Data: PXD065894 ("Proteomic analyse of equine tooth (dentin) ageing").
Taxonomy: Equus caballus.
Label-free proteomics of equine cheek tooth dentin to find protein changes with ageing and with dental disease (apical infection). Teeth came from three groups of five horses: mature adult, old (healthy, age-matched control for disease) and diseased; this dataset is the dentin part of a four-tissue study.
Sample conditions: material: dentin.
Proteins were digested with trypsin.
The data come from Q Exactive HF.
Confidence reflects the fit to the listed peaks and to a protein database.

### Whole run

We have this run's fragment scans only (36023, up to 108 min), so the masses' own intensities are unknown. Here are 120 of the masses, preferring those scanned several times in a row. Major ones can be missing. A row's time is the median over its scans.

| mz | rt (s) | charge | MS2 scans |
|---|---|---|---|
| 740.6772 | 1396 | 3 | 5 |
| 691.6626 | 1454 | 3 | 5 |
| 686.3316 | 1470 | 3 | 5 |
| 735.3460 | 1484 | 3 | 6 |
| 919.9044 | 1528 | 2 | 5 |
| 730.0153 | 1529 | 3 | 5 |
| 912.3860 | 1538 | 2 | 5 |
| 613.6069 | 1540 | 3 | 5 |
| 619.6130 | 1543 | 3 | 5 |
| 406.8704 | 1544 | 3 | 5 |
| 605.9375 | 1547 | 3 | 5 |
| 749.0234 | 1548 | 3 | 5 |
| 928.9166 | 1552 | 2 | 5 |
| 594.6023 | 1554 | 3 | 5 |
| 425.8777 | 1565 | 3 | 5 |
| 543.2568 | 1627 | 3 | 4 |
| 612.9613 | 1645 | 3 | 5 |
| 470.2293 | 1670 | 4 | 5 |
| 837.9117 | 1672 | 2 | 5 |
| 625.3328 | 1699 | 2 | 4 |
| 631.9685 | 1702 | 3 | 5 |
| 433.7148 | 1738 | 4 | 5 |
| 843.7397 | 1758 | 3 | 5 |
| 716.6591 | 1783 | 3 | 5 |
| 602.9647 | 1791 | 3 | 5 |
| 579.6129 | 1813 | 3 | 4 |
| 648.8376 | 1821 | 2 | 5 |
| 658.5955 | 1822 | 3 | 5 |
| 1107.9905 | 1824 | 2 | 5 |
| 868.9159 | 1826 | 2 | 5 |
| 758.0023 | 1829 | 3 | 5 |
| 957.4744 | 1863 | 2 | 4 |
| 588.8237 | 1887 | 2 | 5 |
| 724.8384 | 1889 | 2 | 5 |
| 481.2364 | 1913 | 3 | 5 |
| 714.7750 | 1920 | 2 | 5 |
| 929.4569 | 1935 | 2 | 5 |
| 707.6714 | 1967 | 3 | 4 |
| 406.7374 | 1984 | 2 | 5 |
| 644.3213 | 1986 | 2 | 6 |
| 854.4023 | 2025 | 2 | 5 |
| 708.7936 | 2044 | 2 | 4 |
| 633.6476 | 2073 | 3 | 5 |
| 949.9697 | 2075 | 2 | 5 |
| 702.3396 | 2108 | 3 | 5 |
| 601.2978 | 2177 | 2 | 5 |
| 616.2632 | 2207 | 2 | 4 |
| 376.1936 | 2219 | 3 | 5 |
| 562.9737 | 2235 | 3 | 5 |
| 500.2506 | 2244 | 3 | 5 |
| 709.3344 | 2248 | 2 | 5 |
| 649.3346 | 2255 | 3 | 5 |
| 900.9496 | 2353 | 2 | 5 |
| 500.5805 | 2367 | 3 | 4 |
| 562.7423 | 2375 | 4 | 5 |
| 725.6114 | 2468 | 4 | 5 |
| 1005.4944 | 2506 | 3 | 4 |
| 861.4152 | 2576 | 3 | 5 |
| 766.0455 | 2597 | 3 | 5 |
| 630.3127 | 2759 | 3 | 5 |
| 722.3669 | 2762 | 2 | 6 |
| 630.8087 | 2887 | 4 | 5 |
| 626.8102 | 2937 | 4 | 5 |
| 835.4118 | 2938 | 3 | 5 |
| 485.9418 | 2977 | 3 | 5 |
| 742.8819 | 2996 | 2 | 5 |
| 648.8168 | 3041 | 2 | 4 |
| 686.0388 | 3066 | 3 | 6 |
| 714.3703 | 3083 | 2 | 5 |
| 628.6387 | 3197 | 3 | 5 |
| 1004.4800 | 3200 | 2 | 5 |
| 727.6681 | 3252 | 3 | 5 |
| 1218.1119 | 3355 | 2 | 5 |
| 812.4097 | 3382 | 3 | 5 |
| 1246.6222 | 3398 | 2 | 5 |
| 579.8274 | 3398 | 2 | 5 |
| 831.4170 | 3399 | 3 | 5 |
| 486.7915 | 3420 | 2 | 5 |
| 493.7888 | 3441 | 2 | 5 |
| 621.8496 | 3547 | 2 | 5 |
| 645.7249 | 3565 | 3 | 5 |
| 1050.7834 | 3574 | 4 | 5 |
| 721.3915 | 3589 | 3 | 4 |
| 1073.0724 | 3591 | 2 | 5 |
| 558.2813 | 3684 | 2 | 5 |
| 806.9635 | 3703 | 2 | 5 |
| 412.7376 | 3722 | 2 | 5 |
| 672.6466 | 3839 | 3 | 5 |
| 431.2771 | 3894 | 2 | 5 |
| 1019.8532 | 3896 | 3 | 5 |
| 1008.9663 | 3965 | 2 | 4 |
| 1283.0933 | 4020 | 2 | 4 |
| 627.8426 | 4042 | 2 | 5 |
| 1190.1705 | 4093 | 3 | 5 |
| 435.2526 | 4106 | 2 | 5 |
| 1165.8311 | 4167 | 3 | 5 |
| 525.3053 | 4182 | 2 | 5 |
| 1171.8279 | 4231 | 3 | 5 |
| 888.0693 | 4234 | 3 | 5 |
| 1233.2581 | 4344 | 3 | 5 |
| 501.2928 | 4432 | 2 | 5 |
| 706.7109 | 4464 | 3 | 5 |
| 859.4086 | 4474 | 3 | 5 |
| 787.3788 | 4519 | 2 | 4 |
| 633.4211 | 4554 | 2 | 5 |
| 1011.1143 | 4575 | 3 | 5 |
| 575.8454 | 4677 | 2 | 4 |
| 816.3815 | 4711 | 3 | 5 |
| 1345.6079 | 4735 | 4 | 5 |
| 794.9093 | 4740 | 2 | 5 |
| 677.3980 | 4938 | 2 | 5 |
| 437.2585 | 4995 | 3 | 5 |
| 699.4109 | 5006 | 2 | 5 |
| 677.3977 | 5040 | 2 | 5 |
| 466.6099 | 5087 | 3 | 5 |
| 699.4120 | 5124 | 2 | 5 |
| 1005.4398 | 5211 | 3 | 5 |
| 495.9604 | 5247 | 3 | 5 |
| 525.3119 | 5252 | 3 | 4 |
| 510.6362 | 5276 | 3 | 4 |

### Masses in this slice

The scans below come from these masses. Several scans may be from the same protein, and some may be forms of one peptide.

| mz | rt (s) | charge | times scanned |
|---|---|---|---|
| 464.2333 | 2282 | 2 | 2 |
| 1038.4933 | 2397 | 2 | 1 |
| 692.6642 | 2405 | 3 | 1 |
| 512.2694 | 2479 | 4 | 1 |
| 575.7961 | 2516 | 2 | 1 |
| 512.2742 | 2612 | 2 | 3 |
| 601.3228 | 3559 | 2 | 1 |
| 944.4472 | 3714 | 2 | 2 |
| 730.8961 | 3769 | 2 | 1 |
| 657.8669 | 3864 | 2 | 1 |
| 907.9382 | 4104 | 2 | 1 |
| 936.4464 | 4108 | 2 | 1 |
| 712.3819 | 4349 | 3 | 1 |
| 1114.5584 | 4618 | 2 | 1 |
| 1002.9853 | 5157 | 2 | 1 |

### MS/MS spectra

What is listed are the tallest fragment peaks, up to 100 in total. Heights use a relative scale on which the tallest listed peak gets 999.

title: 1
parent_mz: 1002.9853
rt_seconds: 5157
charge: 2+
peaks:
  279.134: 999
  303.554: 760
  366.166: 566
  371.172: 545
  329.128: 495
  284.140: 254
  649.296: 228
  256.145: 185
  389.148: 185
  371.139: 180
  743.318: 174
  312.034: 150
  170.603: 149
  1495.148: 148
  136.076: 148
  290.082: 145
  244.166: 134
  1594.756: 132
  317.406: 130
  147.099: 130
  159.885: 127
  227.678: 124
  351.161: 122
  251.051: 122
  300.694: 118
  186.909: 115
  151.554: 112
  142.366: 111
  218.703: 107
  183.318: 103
Putative IDs:
#1 EC(cam)VLLNSIPAC(cam)VPWSPY: 85%
#2 none of these: 15%
Protein: Complement factor I (CFI, A0A9L0RE17)
Interpreted peaks:
- y2, 279.134
- y3, 366.166
- int PWS, 371.172
- int PAC(cam), 329.128
- y5, 649.296
- b3, 389.148
- b3-H2O, 371.139
- imm. Y, 136.076
- b2, 290.082

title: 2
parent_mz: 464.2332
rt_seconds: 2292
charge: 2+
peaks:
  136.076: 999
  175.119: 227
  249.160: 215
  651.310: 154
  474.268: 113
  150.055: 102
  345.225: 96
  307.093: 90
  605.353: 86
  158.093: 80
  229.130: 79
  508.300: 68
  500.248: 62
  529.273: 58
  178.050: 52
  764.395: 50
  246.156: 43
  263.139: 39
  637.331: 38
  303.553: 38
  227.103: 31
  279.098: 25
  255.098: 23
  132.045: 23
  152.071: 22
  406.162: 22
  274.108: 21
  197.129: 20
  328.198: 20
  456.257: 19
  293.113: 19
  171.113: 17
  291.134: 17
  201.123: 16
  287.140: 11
Putative IDs:
#1 YLEFEAR: 65%
#2 none of these: 35%
Protein: Interleukin-2 receptor subunit beta (IL2RB, A0A9L0STH3), if the peptide is right
Interpreted peaks:
- imm. Y, 136.076
- y1, 175.119
- a2, 249.160
- y5, 651.310
- y1-NH3, 158.093
- y2-NH3, 229.130
- y6, 764.395
- y2, 246.156
- int EFE, 406.162

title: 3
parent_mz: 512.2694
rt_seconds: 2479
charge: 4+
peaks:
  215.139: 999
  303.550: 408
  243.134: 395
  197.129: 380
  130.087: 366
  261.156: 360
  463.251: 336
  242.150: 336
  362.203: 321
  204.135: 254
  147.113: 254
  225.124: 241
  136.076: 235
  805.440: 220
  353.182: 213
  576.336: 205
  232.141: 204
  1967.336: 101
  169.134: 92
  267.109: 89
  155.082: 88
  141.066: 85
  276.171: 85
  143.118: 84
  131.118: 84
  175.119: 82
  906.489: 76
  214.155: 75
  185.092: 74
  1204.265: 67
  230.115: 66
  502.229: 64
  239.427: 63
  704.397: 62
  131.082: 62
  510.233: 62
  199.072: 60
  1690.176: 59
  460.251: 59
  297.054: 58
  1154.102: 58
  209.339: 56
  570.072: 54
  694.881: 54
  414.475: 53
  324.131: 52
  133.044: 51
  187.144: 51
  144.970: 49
Putative IDs:
#1 IEIQFKN(deam)EHTTQITTGGK: 70%
#2 IEIQ(deam)FKNEHTTQITTGGK: 20%
Protein: Vitamin K-dependent protein S (PROS1, A0A3Q2HAN3)
Interpreted peaks (best match):
- a2, 215.139
- b2, 243.134
- y1-NH3, 130.087
- y3, 261.156
- y5, 463.251
- int IQ, 242.150
- y4, 362.203
- y2, 204.135
- y1, 147.113
- b2-H2O, 225.124
- y8, 805.440
- y6, 576.336
- int EH, 267.109
- int FK, 276.171
- y9, 906.489
- int IQ-CO, 214.155
- int TQ, 230.115
- y7, 704.397
- y3++, 131.082
- int KN(deam)EH, 510.233

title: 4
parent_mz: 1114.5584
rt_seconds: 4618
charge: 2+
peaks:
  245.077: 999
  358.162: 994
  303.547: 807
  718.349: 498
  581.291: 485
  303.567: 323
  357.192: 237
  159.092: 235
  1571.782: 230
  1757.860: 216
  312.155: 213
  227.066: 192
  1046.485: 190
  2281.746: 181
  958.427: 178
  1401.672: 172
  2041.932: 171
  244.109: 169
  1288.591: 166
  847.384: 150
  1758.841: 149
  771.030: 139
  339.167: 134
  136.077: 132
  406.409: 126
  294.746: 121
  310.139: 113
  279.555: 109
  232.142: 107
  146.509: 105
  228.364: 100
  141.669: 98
Putative IDs:
#1 EDLIWGLLNQAQEHFGTEK: 99%
Protein: Serotransferrin (TF, P27425)
Interpreted peaks:
- b2, 245.077
- b3, 358.162
- y6, 718.349
- y5, 581.291
- int IWG, 357.192
- imm. W, 159.092
- y14, 1571.782
- y15, 1757.860
- b2-H2O, 227.066
- y9, 1046.485
- y8-NH3, 958.427
- y12, 1401.672
- int WG, 244.109
- y11, 1288.591
- y7, 847.384

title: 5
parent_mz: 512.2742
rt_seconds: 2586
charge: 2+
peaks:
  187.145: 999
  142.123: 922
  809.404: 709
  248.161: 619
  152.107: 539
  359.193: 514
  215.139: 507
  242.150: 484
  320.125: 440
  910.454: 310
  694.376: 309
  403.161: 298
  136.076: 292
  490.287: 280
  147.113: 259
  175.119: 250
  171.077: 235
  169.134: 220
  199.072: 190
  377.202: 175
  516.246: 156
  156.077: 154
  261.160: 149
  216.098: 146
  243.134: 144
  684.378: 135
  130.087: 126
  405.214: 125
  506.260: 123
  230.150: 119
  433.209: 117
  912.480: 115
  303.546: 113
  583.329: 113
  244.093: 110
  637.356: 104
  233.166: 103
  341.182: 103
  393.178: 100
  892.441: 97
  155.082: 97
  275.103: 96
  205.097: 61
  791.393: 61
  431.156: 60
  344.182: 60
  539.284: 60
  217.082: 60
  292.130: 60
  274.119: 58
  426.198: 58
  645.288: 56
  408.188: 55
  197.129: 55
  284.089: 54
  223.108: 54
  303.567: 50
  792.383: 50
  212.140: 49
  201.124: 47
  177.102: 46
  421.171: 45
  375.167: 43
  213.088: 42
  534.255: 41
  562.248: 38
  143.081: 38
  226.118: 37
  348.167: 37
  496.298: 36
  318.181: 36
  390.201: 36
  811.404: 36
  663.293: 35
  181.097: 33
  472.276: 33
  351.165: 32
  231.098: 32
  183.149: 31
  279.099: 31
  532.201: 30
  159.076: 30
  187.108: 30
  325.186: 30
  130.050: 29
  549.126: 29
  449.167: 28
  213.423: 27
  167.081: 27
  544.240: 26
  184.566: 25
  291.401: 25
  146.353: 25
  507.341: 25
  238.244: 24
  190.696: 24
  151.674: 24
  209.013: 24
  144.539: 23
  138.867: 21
Putative IDs:
#1 LTN(deam)GFLETK: 99%
Protein: Vitamin K-dependent protein S (PROS1, A0A3Q2HAN3)
Interpreted peaks:
- a2, 187.145
- y7, 809.404
- y2, 248.161
- y3-H2O, 359.193
- b2, 215.139
- int N(deam)GF, 320.125
- y8, 910.454
- y6, 694.376
- y4, 490.287
- y1, 147.113
- int TN(deam)-H2O, 199.072
- y3, 377.202
- b5-H2O, 516.246
- int FL, 261.160
- int LE, 243.134
- y1-NH3, 130.087
- a5, 506.260
- y2-H2O, 230.150
- int N(deam)GFL, 433.209
- y5, 637.356
- int FL-CO, 233.166
- y8-H2O, 892.441
- int GF, 205.097
- y7-H2O, 791.393
- int LET, 344.182
- int TN(deam), 217.082
- b2-H2O, 197.129
- y7-NH3, 792.383
- int GF-CO, 177.102
- int TN(deam)GF, 421.171
- int ET-H2O, 213.088
- b5, 534.255
- int GFL, 318.181
- int FLE, 390.201
- y4-H2O, 472.276
- int ET, 231.098

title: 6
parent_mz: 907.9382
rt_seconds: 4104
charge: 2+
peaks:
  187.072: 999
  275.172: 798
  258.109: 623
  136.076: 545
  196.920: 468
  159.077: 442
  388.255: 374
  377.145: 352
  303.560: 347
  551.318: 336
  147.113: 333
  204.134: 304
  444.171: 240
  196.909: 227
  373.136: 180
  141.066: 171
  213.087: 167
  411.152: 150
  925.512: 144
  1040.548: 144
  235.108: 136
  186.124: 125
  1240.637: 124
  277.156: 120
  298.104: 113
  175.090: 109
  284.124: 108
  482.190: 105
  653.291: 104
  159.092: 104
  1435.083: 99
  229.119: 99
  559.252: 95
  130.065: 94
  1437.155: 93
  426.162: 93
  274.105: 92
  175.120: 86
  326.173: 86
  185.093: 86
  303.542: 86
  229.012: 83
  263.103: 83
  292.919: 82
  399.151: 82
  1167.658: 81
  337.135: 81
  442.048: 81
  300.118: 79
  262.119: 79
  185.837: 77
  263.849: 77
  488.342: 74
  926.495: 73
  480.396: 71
Putative IDs:
#1 GEADAMSLDGGFIYIAGK: 99%
Protein: Serotransferrin (TF, P27425)
Interpreted peaks:
- b2, 187.072
- y3, 275.172
- b3, 258.109
- imm. Y, 136.076
- a2, 159.077
- y4, 388.255
- int DGGF, 377.145
- y5, 551.318
- y1, 147.113
- y2, 204.134
- b5, 444.171
- b4, 373.136
- y9, 925.512
- y10, 1040.548
- y2-H2O, 186.124
- int IY, 277.156
- int LD, 229.119
- b5-H2O, 426.162
- int GGF, 262.119

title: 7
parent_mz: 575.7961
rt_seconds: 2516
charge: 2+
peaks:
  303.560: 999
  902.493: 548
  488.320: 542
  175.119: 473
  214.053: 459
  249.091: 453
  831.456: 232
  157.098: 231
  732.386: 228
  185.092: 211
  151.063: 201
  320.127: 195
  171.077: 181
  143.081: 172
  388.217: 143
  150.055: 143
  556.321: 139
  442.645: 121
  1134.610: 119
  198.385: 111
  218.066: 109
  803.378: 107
Putative IDs:
#1 TM(ox)AVEDIISR: 99%
Protein: Complement C8 alpha chain (C8A, A0A5F5PQS3)
Interpreted peaks:
- y8, 902.493
- y4, 488.320
- y1, 175.119
- b2, 249.091
- y7, 831.456
- y6, 732.386
- b2-CH4SO, 185.092
- b3, 320.127

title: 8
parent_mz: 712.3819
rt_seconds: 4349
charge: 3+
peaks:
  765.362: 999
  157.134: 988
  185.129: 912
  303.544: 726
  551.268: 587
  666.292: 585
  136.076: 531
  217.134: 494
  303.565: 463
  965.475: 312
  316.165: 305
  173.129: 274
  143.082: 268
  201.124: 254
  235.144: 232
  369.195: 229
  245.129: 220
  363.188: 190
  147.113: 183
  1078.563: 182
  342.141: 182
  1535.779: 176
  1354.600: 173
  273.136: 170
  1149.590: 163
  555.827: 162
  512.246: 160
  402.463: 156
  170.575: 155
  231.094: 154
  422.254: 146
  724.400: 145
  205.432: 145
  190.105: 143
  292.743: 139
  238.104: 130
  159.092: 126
Putative IDs:
#1 ALVSGNTVPFALSLVDSTSEK: 90%
Protein: Vitamin K-dependent protein S (PROS1, A0A3Q2HAN3)
Interpreted peaks:
- y7, 765.362
- a2, 157.134
- b2, 185.129
- y5, 551.268
- y6, 666.292
- int PF-CO, 217.134
- y9, 965.475
- int PFA, 316.165
- int TV-CO, 173.129
- int TV, 201.124
- int PF, 245.129
- y3, 363.188
- y1, 147.113
- y10, 1078.563
- y11, 1149.590
- b8-H2O, 724.400

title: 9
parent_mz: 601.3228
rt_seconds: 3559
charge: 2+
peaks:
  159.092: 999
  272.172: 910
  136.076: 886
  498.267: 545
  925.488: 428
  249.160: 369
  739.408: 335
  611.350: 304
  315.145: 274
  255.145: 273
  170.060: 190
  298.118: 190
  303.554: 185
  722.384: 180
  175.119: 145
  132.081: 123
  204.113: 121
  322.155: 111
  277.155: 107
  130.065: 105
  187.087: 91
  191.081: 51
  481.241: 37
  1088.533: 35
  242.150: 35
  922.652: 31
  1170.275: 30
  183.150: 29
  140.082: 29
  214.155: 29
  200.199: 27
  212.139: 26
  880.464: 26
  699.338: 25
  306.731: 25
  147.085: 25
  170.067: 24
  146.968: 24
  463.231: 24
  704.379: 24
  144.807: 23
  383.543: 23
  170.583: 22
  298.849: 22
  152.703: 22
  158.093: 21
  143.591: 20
Putative IDs:
#1 LYWQLPEPR: 99%
Protein: Serotransferrin (TF, P27425)
Interpreted peaks:
- imm. W, 159.092
- y2, 272.172
- imm. Y, 136.076
- y4, 498.267
- y7, 925.488
- a2, 249.160
- y6, 739.408
- y5, 611.350
- int WQ, 315.145
- y2-NH3, 255.145
- y6-NH3, 722.384
- y1, 175.119
- b2, 277.155
- y4-NH3, 481.241
- int QL, 242.150
- int QL-CO, 214.155
- b3, 463.231
- b5, 704.379
- y1-NH3, 158.093

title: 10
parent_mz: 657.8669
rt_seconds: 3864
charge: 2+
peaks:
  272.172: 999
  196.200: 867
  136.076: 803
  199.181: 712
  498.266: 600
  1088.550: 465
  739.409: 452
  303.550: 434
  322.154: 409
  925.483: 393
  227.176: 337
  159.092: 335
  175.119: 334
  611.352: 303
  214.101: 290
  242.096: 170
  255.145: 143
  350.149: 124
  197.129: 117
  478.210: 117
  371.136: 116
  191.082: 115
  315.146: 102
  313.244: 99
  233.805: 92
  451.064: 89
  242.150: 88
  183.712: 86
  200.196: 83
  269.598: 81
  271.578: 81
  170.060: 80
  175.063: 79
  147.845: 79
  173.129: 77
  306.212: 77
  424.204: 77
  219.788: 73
Against scan 9, this peptide measures about 113.09 Da heavier. Recurring here: that scan's y1, y2, y4, y5, y6 and y7.
Putative IDs:
#1 LLYWQLPEPR: 99%
Protein: Serotransferrin (TF, P27425)
Interpreted peaks:
- y2, 272.172
- imm. Y, 136.076
- a2, 199.181
- y4, 498.266
- y8, 1088.550
- y6, 739.409
- int YW-CO, 322.154
- y7, 925.483
- b2, 227.176
- imm. W, 159.092
- y1, 175.119
- y5, 611.352
- y2-NH3, 255.145
- int YW, 350.149
- int YWQ, 478.210
- int WQ, 315.146
- int QL, 242.150

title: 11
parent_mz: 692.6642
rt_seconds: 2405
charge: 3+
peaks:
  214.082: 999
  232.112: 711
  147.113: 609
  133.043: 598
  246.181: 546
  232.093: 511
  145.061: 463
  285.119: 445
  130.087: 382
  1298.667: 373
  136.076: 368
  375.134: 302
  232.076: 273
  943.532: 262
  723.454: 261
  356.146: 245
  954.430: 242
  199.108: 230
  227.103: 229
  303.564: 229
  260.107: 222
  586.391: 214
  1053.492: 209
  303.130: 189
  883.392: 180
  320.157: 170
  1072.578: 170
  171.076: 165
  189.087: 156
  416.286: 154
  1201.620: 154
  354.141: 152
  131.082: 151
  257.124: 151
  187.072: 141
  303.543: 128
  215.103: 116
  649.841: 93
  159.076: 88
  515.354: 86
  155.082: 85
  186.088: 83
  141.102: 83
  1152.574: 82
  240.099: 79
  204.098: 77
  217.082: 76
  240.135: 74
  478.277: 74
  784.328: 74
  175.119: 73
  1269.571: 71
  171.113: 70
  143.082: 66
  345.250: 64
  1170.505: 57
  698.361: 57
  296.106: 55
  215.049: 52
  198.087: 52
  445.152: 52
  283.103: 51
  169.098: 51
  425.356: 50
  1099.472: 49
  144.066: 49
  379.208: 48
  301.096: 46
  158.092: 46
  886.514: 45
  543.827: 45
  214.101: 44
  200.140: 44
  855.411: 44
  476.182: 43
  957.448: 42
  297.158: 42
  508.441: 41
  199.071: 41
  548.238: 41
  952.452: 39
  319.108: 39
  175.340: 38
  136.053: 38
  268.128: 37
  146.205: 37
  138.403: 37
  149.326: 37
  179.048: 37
Putative IDs:
#1 SGSAC(cam)VDTPEEGYHAVAVVK: 99%
Protein: Serotransferrin (TF, P27425)
Interpreted peaks:
- b3-H2O, 214.082
- int C(cam)V-CO, 232.112
- y1, 147.113
- imm. C(cam), 133.043
- y2, 246.181
- b3, 232.093
- b2, 145.061
- b4-H2O, 285.119
- y1-NH3, 130.087
- y12, 1298.667
- imm. Y, 136.076
- int C(cam)VD, 375.134
- int AC(cam), 232.076
- y9, 943.532
- y7, 723.454
- int PEE, 356.146
- int TP, 199.108
- int PE, 227.103
- int C(cam)V, 260.107
- y6, 586.391
- b4, 303.130
- y10, 1072.578
- int DT-CO, 189.087
- y4, 416.286
- y11, 1201.620
- int SA-CO, 131.082
- int EG, 187.072
- int VD, 215.103
- y12++, 649.841
- int SA, 159.076
- y5, 515.354
- a3, 204.098
- int DT, 217.082
- int AV, 171.113
- y3, 345.250
- b5-H2O, 445.152
- int HAVA, 379.208
- int SAC(cam)-H2O, 301.096
- y8, 886.514
- int C(cam)VDT, 476.182
- y18-H2O++, 957.448
- int DT-H2O, 199.071
- int SAC(cam), 319.108

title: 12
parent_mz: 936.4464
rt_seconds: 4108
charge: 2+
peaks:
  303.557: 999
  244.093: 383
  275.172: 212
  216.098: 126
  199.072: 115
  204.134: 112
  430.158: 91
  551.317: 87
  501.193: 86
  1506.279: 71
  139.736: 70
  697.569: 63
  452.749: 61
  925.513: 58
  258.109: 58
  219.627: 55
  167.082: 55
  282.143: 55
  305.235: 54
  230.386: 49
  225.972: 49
Putative IDs:
#1 (cam)-GEADAMSLDGGFIYIAGK: 30%
#2 GE(cam)ADAMSLDGGFIYIAGK: 5%
#3 none of these: 65%
Same sequence; the site is what is uncertain.
Protein: Serotransferrin (TF, P27425), if the peptide is right
Interpreted peaks (best match):
- b2, 244.093
- y3, 275.172
- a2, 216.098
- y2, 204.134
- b4, 430.158
- y5, 551.317
- b5, 501.193
- y9, 925.513
- int ADA, 258.109

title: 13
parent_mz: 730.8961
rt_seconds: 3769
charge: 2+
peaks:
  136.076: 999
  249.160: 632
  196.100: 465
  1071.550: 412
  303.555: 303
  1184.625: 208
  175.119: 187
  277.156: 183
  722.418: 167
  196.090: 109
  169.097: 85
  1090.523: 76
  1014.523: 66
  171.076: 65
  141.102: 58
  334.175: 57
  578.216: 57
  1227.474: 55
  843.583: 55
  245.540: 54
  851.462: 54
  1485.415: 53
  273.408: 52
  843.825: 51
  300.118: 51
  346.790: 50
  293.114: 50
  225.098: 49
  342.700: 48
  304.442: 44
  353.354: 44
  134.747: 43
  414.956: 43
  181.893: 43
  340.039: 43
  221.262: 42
Putative IDs:
#1 LYLGYEYVTAIR: 99%
Protein: Serotransferrin (TF, P27425)
Interpreted peaks:
- imm. Y, 136.076
- a2, 249.160
- y9, 1071.550
- y10, 1184.625
- y1, 175.119
- b2, 277.156
- y6, 722.418
- y8, 1014.523
- int YLG, 334.175
- y7, 851.462
- int YE, 293.114

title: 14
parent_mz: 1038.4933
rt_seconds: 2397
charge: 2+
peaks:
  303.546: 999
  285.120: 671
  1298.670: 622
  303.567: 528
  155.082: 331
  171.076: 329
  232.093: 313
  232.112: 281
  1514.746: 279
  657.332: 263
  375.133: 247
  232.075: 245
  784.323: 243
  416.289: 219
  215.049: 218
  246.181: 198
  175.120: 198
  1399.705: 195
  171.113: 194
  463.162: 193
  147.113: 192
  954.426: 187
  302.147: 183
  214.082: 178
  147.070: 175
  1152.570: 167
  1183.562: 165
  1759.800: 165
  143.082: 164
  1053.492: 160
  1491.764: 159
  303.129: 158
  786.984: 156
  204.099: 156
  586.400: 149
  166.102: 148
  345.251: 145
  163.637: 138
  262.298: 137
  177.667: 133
The same neutral mass as scan 11, in a different charge state and at about the same time. Recurring here: scan 11's b3, b4, y1, y2, y3, y4, y6 and y12.
Putative IDs:
#1 SGSAC(cam)VDTPEEGYHAVAVVK: 99%
Protein: Serotransferrin (TF, P27425)
Interpreted peaks:
- b4-H2O, 285.120
- y12, 1298.670
- b3, 232.093
- y14, 1514.746
- int C(cam)VD, 375.133
- y4, 416.289
- y2, 246.181
- y13, 1399.705
- b5, 463.162
- y1, 147.113
- b3-H2O, 214.082
- b4, 303.129
- a3, 204.099
- y6, 586.400
- y3, 345.251

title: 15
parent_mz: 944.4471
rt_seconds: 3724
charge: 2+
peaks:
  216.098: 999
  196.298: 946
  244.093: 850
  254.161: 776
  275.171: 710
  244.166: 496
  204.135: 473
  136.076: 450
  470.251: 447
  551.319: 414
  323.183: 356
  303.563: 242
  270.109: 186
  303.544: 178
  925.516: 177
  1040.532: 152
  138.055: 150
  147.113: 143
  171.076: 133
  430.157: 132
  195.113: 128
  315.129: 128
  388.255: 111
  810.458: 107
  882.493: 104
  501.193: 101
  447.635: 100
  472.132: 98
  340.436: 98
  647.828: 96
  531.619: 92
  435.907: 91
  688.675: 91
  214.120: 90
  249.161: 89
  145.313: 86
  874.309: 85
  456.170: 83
Against scan 6, this peptide measures about 73.02 Da heavier. Recurring here: that scan's y1, y2, y3, y4, y5, y9 and y10.
Putative IDs:
#1 (cam)-GEADAM(ox)SLDGGFIYIAGK: 70%
#2 none of these: 30%
Protein: Serotransferrin (TF, P27425), if the peptide is right
Interpreted peaks:
- a2, 216.098
- b2, 244.093
- y3, 275.171
- y2, 204.135
- imm. Y, 136.076
- y5, 551.319
- y9, 925.516
- y10, 1040.532
- y1, 147.113
- b4, 430.157
- b3, 315.129
- y4, 388.255
- b5, 501.193

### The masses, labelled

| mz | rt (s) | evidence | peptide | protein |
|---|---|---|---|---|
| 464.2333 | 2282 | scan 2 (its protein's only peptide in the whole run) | YLEFEAR (uncertain) | IL2RB, if the peptide is right (rests on one peptide) |
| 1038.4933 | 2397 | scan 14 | SGSAC(cam)VDTPEEGYHAVAVVK | TF |
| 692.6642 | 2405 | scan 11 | SGSAC(cam)VDTPEEGYHAVAVVK | TF |
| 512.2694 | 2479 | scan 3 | IEIQFKN(deam)EHTTQITTGGK (uncertain) | PROS1 |
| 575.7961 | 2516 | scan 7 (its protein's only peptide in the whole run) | TM(ox)AVEDIISR | C8A (rests on one peptide) |
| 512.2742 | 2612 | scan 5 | LTN(deam)GFLETK | PROS1 |
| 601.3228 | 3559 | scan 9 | LYWQLPEPR | TF |
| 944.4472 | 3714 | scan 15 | (cam)-GEADAM(ox)SLDGGFIYIAGK (uncertain) | TF, if the peptide is right |
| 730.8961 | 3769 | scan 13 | LYLGYEYVTAIR | TF |
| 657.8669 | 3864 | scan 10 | LLYWQLPEPR | TF |
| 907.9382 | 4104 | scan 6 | GEADAMSLDGGFIYIAGK | TF |
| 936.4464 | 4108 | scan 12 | (cam)-GEADAMSLDGGFIYIAGK (only a guess) | TF, if the peptide is right |
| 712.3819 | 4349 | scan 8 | ALVSGNTVPFALSLVDSTSEK | PROS1 |
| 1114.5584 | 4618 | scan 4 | EDLIWGLLNQAQEHFGTEK | TF |
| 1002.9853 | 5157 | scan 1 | EC(cam)VLLNSIPAC(cam)VPWSPY | CFI |

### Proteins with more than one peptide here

- Scans 3, 5 and 8: 3 peptides of Vitamin K-dependent protein S (PROS1, A0A3Q2HAN3). These scans cover residues 596-613, 653-661 and 762-782 of its 912 residues.
- Scans 4, 6, 9, 10, 11, 13 and 14: 6 peptides of Serotransferrin (TF, P27425). These scans cover residues 150-159, 281-299, 334-345, 405-422 and 437-456 of its 706 residues. Scans 12 and 15 may belong here too.